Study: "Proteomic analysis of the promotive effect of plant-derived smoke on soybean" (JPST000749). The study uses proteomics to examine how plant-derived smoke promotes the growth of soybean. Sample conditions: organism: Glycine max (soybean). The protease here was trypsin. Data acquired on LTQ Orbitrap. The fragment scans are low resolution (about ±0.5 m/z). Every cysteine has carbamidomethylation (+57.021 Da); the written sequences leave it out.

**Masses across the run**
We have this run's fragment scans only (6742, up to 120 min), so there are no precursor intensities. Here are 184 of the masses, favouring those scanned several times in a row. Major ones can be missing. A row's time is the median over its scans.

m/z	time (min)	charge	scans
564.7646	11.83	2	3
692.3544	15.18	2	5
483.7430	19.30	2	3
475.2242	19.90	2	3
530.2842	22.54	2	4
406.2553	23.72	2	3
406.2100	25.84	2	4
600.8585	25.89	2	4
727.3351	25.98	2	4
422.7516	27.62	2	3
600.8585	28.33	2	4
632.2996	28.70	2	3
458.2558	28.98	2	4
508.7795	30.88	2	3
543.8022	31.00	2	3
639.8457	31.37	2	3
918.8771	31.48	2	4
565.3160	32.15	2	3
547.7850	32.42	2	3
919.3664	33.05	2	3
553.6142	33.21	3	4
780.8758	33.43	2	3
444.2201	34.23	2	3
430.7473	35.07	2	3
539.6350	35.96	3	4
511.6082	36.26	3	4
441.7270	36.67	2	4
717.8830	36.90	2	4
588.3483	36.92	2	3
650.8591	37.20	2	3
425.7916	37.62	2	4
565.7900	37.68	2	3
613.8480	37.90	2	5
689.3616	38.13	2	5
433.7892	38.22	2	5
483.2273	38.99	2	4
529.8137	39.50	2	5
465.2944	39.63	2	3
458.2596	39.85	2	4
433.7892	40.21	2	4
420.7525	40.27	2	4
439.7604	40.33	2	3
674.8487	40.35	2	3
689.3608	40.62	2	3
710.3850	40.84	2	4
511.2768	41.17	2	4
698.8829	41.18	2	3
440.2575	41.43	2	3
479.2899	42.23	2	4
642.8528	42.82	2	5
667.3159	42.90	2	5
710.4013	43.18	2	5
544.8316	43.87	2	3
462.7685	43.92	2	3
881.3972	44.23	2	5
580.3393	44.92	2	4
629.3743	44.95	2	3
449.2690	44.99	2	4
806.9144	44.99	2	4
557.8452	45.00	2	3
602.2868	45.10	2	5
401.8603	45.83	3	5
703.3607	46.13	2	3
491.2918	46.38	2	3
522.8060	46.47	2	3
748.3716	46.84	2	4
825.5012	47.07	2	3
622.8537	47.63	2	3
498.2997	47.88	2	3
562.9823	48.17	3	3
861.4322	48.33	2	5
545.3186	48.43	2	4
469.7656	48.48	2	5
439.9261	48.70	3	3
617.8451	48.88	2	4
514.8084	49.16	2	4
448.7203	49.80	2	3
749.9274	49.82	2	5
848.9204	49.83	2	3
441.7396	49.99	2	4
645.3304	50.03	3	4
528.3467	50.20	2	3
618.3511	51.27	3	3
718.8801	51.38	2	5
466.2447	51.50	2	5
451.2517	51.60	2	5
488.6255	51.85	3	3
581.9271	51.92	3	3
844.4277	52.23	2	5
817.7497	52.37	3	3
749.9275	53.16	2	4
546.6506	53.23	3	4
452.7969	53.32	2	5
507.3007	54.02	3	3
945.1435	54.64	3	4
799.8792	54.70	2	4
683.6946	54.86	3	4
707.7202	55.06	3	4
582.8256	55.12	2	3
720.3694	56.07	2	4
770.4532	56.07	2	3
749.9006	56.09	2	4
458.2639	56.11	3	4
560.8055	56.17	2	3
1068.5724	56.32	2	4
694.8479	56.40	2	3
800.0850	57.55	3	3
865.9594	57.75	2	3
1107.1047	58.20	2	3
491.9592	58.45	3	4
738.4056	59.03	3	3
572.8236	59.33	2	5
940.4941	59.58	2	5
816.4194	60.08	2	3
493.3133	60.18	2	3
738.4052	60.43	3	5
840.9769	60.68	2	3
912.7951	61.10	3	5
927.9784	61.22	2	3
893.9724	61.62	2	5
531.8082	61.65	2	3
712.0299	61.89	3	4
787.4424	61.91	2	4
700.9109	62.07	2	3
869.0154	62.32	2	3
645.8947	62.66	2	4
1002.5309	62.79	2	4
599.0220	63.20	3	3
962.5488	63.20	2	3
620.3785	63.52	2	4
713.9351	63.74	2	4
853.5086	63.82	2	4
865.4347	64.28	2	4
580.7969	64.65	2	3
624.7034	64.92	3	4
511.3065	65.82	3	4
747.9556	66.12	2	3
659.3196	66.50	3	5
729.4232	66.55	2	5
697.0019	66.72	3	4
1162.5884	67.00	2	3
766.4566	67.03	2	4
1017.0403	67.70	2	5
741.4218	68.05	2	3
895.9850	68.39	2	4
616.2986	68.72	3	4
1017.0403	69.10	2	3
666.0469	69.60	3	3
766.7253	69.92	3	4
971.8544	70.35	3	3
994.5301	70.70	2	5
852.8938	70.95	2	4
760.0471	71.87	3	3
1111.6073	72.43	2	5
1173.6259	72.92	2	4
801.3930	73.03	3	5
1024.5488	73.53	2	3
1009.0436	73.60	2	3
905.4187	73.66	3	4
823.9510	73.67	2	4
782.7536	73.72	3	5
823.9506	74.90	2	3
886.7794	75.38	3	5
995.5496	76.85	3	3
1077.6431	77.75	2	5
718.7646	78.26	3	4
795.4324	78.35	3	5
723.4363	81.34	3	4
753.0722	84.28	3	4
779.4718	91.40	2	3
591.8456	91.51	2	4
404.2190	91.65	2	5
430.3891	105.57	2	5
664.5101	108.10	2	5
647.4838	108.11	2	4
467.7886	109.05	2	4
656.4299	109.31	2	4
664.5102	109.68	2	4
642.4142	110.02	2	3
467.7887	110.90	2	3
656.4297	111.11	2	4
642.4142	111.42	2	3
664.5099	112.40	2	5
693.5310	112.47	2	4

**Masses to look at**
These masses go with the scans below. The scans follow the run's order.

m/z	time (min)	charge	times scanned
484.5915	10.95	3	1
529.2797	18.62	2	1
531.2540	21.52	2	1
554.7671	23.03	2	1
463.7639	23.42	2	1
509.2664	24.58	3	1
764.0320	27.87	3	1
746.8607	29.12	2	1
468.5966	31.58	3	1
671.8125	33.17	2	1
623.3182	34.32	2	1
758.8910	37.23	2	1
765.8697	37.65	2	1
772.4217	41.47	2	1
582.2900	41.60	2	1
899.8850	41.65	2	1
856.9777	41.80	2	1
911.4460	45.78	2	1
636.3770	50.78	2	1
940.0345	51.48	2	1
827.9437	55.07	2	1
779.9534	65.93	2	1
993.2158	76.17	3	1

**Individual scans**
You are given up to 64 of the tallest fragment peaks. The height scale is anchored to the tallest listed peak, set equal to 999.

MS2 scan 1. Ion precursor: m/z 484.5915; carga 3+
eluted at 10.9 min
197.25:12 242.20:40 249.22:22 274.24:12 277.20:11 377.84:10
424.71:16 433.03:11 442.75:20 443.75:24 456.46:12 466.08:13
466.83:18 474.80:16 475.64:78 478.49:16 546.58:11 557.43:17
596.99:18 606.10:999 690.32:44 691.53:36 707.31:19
Peaks accounted for:
b2: 242.20
y12^2: 606.10
Candidates, best first:
1. IKPAGHEDSGVVSR - 0.80

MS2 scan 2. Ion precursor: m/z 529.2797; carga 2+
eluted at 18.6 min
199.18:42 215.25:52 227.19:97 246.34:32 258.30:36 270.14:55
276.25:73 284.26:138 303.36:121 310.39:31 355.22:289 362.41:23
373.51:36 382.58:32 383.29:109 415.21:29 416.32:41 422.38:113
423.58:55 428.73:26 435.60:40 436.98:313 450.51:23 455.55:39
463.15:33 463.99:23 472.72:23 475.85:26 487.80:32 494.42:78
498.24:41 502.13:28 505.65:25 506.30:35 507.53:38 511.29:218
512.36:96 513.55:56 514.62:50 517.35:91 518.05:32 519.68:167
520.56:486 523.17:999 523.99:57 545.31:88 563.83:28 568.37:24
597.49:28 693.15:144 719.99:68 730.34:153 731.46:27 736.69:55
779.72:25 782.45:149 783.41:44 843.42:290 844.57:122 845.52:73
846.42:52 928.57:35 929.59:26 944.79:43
Peaks accounted for:
b2: 215.25
y2: 276.25
y8^2: 422.38
p-18^2: 520.56
y5: 545.31
y7: 730.34
y7+i: 731.46
b8: 782.45
b8+i: 783.41
y8: 843.42
y8+i: 844.57
Candidates, best first:
1. ITIGQGPDEK - 0.99

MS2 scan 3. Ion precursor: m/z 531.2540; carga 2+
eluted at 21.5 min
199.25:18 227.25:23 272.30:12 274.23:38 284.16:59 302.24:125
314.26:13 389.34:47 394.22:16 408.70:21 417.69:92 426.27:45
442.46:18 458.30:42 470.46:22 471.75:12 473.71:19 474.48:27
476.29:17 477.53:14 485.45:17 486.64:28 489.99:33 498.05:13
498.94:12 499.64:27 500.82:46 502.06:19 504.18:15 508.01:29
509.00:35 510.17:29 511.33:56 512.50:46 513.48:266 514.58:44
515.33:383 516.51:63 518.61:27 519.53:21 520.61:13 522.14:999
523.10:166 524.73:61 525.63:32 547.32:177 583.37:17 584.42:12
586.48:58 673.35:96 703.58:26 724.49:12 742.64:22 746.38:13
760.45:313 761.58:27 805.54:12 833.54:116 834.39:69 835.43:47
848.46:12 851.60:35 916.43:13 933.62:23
Peaks accounted for:
b2-18: 284.16
b2: 302.24
b3: 389.34
b4-18: 458.30
y5: 515.33
y5+i: 516.51
p-18^2: 522.14
b5: 547.32
y6: 586.48
y7: 673.35
y8: 760.45
y8+i: 761.58
Candidates, best first:
1. DWSSAPGSVR - 0.99

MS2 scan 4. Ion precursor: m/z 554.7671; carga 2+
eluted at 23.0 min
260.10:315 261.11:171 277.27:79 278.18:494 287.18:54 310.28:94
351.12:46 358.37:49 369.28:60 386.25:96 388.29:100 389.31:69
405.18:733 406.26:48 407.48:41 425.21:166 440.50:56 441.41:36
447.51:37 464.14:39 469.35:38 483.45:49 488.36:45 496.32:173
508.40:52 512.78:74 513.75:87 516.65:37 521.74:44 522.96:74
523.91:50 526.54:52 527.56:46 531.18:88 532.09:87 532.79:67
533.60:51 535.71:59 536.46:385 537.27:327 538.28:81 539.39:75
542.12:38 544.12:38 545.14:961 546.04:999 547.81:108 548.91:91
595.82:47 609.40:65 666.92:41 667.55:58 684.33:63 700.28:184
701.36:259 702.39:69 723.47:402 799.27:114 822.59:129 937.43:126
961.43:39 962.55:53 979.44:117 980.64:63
Peaks accounted for:
b3: 287.18
y2: 310.28
b4-17: 369.28
b4: 386.25
y3: 425.21
y8^2: 469.35
y4: 496.32
p-18^2: 546.04
y5: 609.40
b7: 684.33
y6: 723.47
y7: 822.59
y8: 937.43
b9: 962.55
Candidates, best first:
1. GNDVNLADYK - 0.99

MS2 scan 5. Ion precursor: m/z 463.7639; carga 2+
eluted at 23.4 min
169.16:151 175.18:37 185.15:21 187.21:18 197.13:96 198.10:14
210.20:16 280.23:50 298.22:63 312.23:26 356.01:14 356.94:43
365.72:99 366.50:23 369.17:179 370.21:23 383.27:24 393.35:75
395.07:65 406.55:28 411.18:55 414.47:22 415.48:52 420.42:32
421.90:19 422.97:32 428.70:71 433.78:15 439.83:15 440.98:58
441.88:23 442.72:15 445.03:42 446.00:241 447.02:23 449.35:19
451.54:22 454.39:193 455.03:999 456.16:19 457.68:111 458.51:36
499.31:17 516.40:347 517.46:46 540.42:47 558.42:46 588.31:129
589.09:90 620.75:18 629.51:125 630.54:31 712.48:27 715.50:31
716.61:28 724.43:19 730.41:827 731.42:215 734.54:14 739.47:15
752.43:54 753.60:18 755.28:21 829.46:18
Peaks accounted for:
a2: 169.16
y1: 175.18
b2: 197.13
b3-18: 280.23
b3: 298.22
y2: 312.23
y6^2: 365.72
y3: 369.17
y3+i: 370.21
a4: 383.27
b4-18: 393.35
b4: 411.18
p-18^2: 455.03
y4: 516.40
y4+i: 517.46
b5-18: 540.42
b5: 558.42
y5: 629.51
y5+i: 630.54
y6-18: 712.48
y6: 730.41
y6+i: 731.42
b7: 752.43
b7+i: 753.60
Candidates, best first:
1. PVTIFGHR - 0.99

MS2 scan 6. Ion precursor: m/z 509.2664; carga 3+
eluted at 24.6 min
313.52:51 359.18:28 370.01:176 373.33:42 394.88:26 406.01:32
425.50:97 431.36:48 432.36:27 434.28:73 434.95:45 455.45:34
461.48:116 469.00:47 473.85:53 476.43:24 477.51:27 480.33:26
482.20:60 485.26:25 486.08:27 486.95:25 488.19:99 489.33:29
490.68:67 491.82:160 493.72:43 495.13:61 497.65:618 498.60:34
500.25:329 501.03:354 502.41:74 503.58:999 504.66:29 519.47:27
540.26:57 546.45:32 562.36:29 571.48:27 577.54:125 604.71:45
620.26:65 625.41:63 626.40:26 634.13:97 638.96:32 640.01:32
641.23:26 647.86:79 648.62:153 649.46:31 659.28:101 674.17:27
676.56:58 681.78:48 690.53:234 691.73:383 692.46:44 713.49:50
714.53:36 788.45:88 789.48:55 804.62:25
Peaks accounted for:
y6^2: 370.01
y3: 373.33
y7-18^2: 425.50
y12^3: 461.48
y4: 488.19
y4+i: 489.33
y8^2: 491.82
p-18^3: 503.58
b11^2: 577.54
y5: 625.41
y5+i: 626.40
b12^2: 634.13
b7: 659.28
b13^2: 690.53
y12^2: 691.73
b8: 788.45
b8+i: 789.48
Candidates, best first:
1. GSSSKPDELHDIIK - 0.99

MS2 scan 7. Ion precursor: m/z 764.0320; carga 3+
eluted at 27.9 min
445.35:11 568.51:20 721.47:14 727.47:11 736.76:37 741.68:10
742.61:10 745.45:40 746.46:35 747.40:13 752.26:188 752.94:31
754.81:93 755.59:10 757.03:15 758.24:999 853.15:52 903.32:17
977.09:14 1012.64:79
Peaks accounted for:
y13^2: 754.81
p-18^3: 758.24
y15^2: 853.15
y18^2: 1012.64
Candidates, best first:
1. EHAM[+15.9949]TPVPQFTSPDYKPSNK - 0.90

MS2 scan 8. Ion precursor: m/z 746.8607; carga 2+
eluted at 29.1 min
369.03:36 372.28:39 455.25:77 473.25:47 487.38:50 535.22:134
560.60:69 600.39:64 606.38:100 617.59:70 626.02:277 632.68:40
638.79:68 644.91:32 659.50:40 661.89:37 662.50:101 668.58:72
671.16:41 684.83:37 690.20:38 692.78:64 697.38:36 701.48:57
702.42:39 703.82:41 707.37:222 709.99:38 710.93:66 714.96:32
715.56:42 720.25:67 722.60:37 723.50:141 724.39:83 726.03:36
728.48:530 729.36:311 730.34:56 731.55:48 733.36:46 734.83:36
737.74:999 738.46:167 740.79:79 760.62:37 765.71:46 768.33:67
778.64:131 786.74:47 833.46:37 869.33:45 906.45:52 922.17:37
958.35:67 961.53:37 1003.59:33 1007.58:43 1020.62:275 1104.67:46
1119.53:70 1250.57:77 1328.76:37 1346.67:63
Peaks accounted for:
b4-18: 455.25
b4: 473.25
y4: 535.22
y5: 606.38
y11^2: 626.02
b6-18: 697.38
y6: 707.37
p-18^2: 737.74
b7-18: 768.33
y7: 778.64
b8-18: 869.33
y8: 906.45
b9: 958.35
y9: 1020.62
y10: 1119.53
y11: 1250.57
Candidates, best first:
1. EIMVNQATACDLK - 0.99

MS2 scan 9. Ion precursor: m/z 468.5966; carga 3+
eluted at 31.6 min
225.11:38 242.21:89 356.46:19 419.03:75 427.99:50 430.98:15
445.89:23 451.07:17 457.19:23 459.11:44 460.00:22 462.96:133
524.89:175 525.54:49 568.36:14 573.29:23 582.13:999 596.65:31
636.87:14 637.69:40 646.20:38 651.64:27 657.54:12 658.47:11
Peaks accounted for:
b2-17: 225.11
b2: 242.21
y7^2: 419.03
p-18^3: 462.96
y9^2: 524.89
y10^2: 582.13
y11^2: 646.20
Candidates, best first:
1. IQNPDALQHVLR - 0.90

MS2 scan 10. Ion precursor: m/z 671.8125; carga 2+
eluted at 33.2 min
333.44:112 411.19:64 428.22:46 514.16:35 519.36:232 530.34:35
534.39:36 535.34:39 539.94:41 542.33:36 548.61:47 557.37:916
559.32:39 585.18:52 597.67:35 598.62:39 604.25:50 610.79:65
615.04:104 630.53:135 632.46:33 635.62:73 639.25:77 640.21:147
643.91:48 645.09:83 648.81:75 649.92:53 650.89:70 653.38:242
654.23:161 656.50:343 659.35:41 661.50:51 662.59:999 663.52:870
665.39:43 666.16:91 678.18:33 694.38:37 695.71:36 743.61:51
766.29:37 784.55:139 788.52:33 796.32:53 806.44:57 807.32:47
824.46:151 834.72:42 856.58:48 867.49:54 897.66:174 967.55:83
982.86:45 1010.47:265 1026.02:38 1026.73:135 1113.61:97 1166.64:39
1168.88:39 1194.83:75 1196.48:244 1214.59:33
Peaks accounted for:
y2: 333.44
b4-18: 428.22
y3: 519.36
b5-17: 542.33
y8^2: 557.37
b5: 559.32
y9^2: 615.04
y4: 656.50
p-18^2: 662.59
y5: 784.55
b7-18: 806.44
b7: 824.46
y6: 897.66
b8: 1010.47
y7: 1026.73
y8: 1113.61
b9: 1196.48
Candidates, best first:
1. NDSELQHWWK - 0.99

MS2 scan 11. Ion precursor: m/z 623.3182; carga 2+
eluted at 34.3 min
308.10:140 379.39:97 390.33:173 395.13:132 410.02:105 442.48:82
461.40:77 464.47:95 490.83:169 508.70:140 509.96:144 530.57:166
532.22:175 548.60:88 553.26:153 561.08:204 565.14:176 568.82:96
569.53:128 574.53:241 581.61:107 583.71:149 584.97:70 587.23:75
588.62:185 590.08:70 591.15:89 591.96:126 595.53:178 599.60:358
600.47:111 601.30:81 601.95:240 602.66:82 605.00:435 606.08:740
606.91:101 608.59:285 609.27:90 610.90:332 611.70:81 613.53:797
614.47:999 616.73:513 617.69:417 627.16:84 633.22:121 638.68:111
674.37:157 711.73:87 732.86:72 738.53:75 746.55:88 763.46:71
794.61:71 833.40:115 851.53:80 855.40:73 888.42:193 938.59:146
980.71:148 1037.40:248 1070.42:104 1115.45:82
Peaks accounted for:
b3: 308.10
y3 or b4: 395.13
b6-18: 587.23
p-18^2: 614.47
y6: 738.53
b8-18 or y7-18: 833.40
y7 or b8: 851.53
y8: 938.59
y9: 1037.40
Candidates, best first:
1. AHVSLPMDTFK - 0.99

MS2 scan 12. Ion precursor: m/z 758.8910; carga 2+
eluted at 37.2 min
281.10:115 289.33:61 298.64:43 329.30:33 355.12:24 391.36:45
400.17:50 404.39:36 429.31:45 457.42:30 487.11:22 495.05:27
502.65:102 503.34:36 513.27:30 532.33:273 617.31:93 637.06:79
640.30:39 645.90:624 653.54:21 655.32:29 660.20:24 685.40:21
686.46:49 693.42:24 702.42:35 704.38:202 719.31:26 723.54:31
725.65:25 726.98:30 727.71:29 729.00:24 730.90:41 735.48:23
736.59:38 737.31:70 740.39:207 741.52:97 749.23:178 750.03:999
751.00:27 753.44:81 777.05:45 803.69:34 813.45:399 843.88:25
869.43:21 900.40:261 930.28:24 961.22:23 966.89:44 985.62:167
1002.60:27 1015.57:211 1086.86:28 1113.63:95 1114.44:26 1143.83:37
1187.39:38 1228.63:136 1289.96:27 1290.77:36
Peaks accounted for:
y2: 289.33
y3: 404.39
y4: 532.33
b6: 617.31
y12^2: 645.90
b7-18: 686.46
y13^2: 702.42
b7: 704.38
p-18^2: 750.03
y7: 813.45
y8: 900.40
b10: 985.62
y9: 1015.57
b11: 1113.63
b11+i: 1114.44
b12: 1228.63
y12: 1290.77
Candidates, best first:
1. LIFGADSPAIQDNR - 0.99

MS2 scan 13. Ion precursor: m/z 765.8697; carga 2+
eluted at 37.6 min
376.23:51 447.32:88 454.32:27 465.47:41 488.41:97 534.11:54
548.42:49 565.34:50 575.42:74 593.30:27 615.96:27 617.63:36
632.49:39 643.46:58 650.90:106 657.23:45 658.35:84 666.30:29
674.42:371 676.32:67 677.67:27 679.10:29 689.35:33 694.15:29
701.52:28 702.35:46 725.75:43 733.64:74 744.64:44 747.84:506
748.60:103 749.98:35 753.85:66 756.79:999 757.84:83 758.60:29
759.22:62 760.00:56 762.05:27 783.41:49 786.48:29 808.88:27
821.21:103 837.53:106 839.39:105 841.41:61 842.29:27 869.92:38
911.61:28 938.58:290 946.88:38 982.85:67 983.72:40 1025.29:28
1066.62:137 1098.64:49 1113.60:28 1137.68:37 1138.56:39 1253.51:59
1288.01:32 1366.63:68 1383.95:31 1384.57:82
Peaks accounted for:
b3-18: 376.23
b4-18: 447.32
y4: 488.41
a5: 565.34
b5-18: 575.42
b5: 593.30
y11^2: 650.90
y6: 674.42
b6-18: 676.32
y12^2: 701.52
p-18^2: 756.79
y7: 837.53
b7-18: 839.39
y8: 938.58
y9: 1066.62
y10: 1137.68
b11-18: 1253.51
b12-18: 1366.63
b12: 1384.57
Candidates, best first:
1. ETYAQTYGEDLLK - 0.99

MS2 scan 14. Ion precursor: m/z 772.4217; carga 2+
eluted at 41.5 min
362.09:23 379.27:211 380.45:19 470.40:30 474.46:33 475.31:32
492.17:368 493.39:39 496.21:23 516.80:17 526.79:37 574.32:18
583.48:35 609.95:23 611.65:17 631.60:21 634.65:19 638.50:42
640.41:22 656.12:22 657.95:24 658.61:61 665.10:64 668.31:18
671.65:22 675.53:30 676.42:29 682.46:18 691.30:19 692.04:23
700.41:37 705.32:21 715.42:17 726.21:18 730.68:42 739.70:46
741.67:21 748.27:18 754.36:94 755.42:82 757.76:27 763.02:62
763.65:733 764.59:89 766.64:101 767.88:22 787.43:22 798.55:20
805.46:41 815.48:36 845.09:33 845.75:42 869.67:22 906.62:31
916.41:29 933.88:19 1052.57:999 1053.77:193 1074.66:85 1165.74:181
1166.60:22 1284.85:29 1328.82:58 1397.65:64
Peaks accounted for:
b3-17: 362.09
b3: 379.27
b3+i: 380.45
y4: 470.40
b4-18: 474.46
b4: 492.17
y11^2: 583.48
y6: 638.50
y12^2: 665.10
y7: 739.70
p-18^2: 763.65
b7-18: 787.43
b7: 805.46
b8: 906.62
y10: 1052.57
y10+i: 1053.77
b10: 1074.66
y11: 1165.74
y11+i: 1166.60
b12: 1284.85
y12: 1328.82
b13: 1397.65
Candidates, best first:
1. NTYLPSETPAPLLK - 0.99

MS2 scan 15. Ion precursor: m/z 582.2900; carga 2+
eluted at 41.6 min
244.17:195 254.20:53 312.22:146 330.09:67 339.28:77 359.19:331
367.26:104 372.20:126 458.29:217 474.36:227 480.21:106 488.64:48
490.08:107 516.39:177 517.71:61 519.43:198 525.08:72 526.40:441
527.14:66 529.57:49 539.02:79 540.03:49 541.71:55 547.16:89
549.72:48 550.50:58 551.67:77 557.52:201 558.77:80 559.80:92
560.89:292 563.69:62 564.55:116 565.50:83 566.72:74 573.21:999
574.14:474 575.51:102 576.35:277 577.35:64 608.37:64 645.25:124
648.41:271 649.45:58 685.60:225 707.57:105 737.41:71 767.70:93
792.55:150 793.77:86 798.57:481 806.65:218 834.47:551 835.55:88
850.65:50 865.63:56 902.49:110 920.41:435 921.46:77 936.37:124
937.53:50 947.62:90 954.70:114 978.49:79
Peaks accounted for:
y2: 244.17
b3-18: 312.22
b3: 330.09
y3: 372.20
y7^2: 474.36
b4: 516.39
y4: 519.43
y8^2: 525.08
p-18^2: 573.21
b5: 645.25
y5: 648.41
y5+i: 649.45
b6: 792.55
y6: 834.47
y6+i: 835.55
b7-18: 902.49
b7: 920.41
b7+i: 921.46
y7: 947.62
Candidates, best first:
1. DTLWEFQPK - 0.99

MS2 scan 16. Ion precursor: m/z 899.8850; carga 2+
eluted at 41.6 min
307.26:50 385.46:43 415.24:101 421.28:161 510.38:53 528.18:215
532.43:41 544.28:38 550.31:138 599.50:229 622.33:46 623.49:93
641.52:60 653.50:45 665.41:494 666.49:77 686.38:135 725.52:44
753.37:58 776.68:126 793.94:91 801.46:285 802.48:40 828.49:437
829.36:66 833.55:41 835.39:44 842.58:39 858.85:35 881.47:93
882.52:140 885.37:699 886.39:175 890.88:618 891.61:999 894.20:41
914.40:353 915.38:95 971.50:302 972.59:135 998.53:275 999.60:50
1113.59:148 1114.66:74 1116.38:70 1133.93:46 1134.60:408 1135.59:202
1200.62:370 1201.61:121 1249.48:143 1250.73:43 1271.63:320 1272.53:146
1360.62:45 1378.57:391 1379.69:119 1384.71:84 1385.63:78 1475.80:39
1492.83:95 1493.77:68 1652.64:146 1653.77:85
Peaks accounted for:
y2: 307.26
b4: 415.24
y3: 421.28
b5-18: 510.38
b5: 528.18
y4-18: 532.43
y4: 550.31
b6: 599.50
y5: 665.41
y5+i: 666.49
b7: 686.38
y14^2: 793.94
b8: 801.46
b8+i: 802.48
y6: 828.49
y6+i: 829.36
y15-18^2: 833.55
y15^2: 842.58
y7: 885.37
y7+i: 886.39
p-18^2: 890.88
b9: 914.40
b9+i: 915.38
b10: 971.50
b10+i: 972.59
y8: 998.53
y8+i: 999.60
y9: 1113.59
y9+i: 1114.66
b11: 1134.60
b11+i: 1135.59
y10: 1200.62
y10+i: 1201.61
b12: 1249.48
y11: 1271.63
y11+i: 1272.53
b13-18: 1360.62
b13: 1378.57
b13+i: 1379.69
y12: 1384.71
y12+i: 1385.63
b14-17: 1475.80
b14: 1492.83
b14+i: 1493.77
b15: 1652.64
b15+i: 1653.77
Candidates, best first:
1. DPMAIASDLGYDENCK - 0.99

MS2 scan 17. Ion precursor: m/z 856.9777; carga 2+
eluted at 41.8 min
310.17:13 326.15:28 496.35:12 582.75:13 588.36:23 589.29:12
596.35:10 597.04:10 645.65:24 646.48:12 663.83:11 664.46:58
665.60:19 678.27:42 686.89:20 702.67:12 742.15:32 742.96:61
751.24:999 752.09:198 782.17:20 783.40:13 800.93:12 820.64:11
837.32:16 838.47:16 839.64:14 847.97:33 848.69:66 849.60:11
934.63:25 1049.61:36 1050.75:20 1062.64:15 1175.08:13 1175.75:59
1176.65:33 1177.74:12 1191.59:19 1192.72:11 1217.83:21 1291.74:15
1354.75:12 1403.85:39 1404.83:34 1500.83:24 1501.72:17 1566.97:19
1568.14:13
Peaks accounted for:
y3: 496.35
y9^2: 588.36
y5: 664.46
y5+i: 665.60
y12-18^2: 742.15
y12^2: 751.24
p-18^2: 847.97
y7: 934.63
b9: 1049.61
b9+i: 1050.75
y9: 1175.75
y9+i: 1176.65
b11: 1217.83
y12: 1500.83
y12+i: 1501.72
b13: 1566.97
b13+i: 1568.14
Candidates, best first:
1. LVPIDLQNRPAWYK - 0.99

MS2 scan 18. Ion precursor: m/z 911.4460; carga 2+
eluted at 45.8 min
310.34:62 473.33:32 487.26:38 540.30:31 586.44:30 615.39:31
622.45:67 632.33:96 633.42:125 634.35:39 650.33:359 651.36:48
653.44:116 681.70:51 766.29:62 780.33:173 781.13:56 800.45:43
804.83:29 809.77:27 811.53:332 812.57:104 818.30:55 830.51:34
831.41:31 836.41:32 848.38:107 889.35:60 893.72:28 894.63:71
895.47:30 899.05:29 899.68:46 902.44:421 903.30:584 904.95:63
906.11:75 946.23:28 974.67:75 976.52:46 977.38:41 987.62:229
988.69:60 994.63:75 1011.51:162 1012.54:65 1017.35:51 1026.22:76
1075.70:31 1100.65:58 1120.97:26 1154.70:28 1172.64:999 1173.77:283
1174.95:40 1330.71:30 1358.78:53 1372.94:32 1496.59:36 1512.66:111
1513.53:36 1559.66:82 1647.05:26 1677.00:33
Peaks accounted for:
y2: 310.34
y3: 473.33
y4: 586.44
a5: 622.45
b5-18: 632.33
b5-17: 633.42
b5-17+i: 634.35
b5: 650.33
b5+i: 651.36
y12^2: 780.33
y6: 811.53
y6+i: 812.57
b7-18: 830.51
b7: 848.38
p-18^2: 902.44
p-17^2: 903.30
y7: 974.67
b8: 1011.51
b8+i: 1012.54
y8: 1075.70
y9-18: 1154.70
y9: 1172.64
y9+i: 1173.77
y10: 1358.78
b12: 1512.66
b12+i: 1513.53
y12: 1559.66
Candidates, best first:
1. VYSNWPTYPQLYYK - 0.99

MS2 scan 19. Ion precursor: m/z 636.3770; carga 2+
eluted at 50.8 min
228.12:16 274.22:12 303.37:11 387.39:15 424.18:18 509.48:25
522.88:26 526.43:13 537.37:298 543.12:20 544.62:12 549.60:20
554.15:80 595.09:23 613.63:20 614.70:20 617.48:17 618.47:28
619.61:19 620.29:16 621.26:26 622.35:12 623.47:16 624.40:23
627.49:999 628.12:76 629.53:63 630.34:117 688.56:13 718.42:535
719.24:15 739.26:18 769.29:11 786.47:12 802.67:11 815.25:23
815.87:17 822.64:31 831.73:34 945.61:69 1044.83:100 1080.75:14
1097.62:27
Peaks accounted for:
y9^2: 522.88
b5-17: 537.37
b5: 554.15
y5: 621.26
y5+i: 622.35
p-18^2: 627.49
y6: 718.42
y6+i: 719.24
y7: 831.73
y8: 945.61
y9: 1044.83
b10: 1097.62
Candidates, best first:
1. QVVNIPSFLVR - 0.99

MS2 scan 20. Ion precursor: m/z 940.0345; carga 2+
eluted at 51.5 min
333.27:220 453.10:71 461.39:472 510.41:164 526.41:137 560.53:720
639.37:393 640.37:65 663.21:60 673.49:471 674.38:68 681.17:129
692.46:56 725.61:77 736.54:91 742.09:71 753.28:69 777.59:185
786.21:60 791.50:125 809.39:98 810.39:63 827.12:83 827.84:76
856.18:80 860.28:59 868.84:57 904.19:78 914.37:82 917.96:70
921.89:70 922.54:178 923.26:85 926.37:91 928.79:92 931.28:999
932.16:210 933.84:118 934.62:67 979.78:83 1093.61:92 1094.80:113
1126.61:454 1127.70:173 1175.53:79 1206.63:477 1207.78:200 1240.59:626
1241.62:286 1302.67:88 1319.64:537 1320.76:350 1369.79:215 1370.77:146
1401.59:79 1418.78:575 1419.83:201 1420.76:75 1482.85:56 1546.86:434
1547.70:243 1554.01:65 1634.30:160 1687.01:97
Peaks accounted for:
y3: 333.27
y4: 461.39
b5: 510.41
y5: 560.53
b6: 639.37
b6+i: 640.37
y6: 673.49
y6+i: 674.38
a7: 725.61
b7-17: 736.54
y13^2: 742.09
b7: 753.28
y14^2: 777.59
y15^2: 827.12
p-18^2: 931.28
b10: 1093.61
y10: 1126.61
y10+i: 1127.70
b11: 1206.63
b11+i: 1207.78
y11: 1240.59
y11+i: 1241.62
b12-17: 1302.67
b12: 1319.64
b12+i: 1320.76
y12: 1369.79
y12+i: 1370.77
b13: 1418.78
b13+i: 1419.83
y13: 1482.85
b14: 1546.86
b14+i: 1547.70
y14: 1554.01
b16-18: 1687.01
Candidates, best first:
1. IIVAIENPQDIIVQSAR - 0.99

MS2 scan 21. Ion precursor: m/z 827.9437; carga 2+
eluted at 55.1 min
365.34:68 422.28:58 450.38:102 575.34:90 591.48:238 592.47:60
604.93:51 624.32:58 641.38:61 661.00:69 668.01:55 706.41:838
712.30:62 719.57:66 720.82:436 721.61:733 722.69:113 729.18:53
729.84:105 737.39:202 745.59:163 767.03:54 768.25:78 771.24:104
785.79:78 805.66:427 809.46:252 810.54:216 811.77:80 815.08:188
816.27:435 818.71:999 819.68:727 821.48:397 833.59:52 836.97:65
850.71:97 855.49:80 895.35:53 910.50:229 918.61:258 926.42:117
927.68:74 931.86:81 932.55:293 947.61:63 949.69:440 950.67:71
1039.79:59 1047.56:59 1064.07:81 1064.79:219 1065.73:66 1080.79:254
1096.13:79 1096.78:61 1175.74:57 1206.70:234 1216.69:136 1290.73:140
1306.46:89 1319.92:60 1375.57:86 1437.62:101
Peaks accounted for:
y3: 365.34
b4-17: 422.28
y5: 591.48
y5+i: 592.47
b6: 624.32
y6: 706.41
b7-18: 719.57
b7: 737.39
y14^2: 771.24
y7: 805.66
p-18^2: 818.71
b8-17: 833.59
b8: 850.71
y8: 918.61
b9-17: 932.55
b9: 949.69
b9+i: 950.67
b10-17: 1047.56
b10: 1064.79
b10+i: 1065.73
y11: 1216.69
b12: 1290.73
b13: 1437.62
Candidates, best first:
1. NPNLANLLVDPEFAK - 0.99

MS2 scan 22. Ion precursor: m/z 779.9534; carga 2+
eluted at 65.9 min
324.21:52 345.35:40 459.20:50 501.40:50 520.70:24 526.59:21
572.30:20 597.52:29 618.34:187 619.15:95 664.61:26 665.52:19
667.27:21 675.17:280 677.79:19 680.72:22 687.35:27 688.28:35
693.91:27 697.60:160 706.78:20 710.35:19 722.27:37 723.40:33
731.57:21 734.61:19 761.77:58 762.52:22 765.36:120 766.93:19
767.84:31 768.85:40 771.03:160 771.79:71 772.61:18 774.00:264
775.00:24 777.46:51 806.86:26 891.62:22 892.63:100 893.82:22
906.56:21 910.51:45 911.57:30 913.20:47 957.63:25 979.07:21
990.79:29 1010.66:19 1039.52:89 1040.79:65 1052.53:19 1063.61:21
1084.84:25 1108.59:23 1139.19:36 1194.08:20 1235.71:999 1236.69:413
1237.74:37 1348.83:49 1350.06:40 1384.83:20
Peaks accounted for:
b3: 324.21
y3: 345.35
y5: 501.40
y11^2: 618.34
y6: 664.61
b6: 667.27
y12^2: 675.17
p-18^2: 771.03
y7: 777.46
y8: 892.63
y8+i: 893.82
y9: 1039.52
y11: 1235.71
y11+i: 1236.69
y12: 1348.83
b13: 1384.83
Candidates, best first:
1. IPIPVFDLYGVGLR - 0.99

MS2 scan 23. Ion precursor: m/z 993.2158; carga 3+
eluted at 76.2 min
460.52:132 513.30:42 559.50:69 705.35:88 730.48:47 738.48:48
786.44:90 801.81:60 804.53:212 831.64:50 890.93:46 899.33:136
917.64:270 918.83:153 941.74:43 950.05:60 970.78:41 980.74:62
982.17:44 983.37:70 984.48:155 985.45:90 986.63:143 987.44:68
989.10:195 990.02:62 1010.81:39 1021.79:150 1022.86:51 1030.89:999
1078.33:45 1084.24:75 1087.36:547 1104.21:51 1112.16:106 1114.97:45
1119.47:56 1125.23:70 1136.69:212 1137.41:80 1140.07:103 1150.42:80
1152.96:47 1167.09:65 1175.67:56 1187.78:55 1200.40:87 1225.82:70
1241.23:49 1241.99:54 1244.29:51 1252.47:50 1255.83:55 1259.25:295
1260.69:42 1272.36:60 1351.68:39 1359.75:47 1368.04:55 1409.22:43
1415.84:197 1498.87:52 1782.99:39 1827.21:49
Peaks accounted for:
y4: 460.52
y5: 559.50
b6: 705.35
b7-18: 786.44
b7: 804.53
b8: 917.64
b8+i: 918.83
y20^2: 982.17
a9: 986.63
y21-18^2: 1021.79
y21^2: 1030.89
y22-18^2: 1078.33
y22^2: 1087.36
y23^2: 1136.69
b25^2: 1259.25
b28^2: 1415.84
Candidates, best first:
1. LSYDLIVLPGGLGGAQTFANSETLVSLLK selected as M+1 - 0.90

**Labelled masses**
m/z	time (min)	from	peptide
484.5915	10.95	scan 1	IKPAGHEDSGVVSR (uncertain)
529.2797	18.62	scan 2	ITIGQGPDEK
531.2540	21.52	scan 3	DWSSAPGSVR
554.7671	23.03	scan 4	GNDVNLADYK
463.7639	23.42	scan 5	PVTIFGHR
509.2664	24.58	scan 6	GSSSKPDELHDIIK
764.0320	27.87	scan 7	EHAM[+15.9949]TPVPQFTSPDYKPSNK
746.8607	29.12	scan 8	EIMVNQATACDLK
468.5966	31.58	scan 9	IQNPDALQHVLR
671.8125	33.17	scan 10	NDSELQHWWK
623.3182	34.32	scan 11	AHVSLPMDTFK
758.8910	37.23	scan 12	LIFGADSPAIQDNR
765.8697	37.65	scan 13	ETYAQTYGEDLLK
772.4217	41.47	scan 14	NTYLPSETPAPLLK
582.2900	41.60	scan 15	DTLWEFQPK
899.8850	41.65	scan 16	DPMAIASDLGYDENCK
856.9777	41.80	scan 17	LVPIDLQNRPAWYK
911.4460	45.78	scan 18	VYSNWPTYPQLYYK
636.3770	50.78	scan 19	QVVNIPSFLVR
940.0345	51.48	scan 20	IIVAIENPQDIIVQSAR
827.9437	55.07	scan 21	NPNLANLLVDPEFAK
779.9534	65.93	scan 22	IPIPVFDLYGVGLR
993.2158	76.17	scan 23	LSYDLIVLPGGLGGAQTFANSETLVSLLK selected as M+1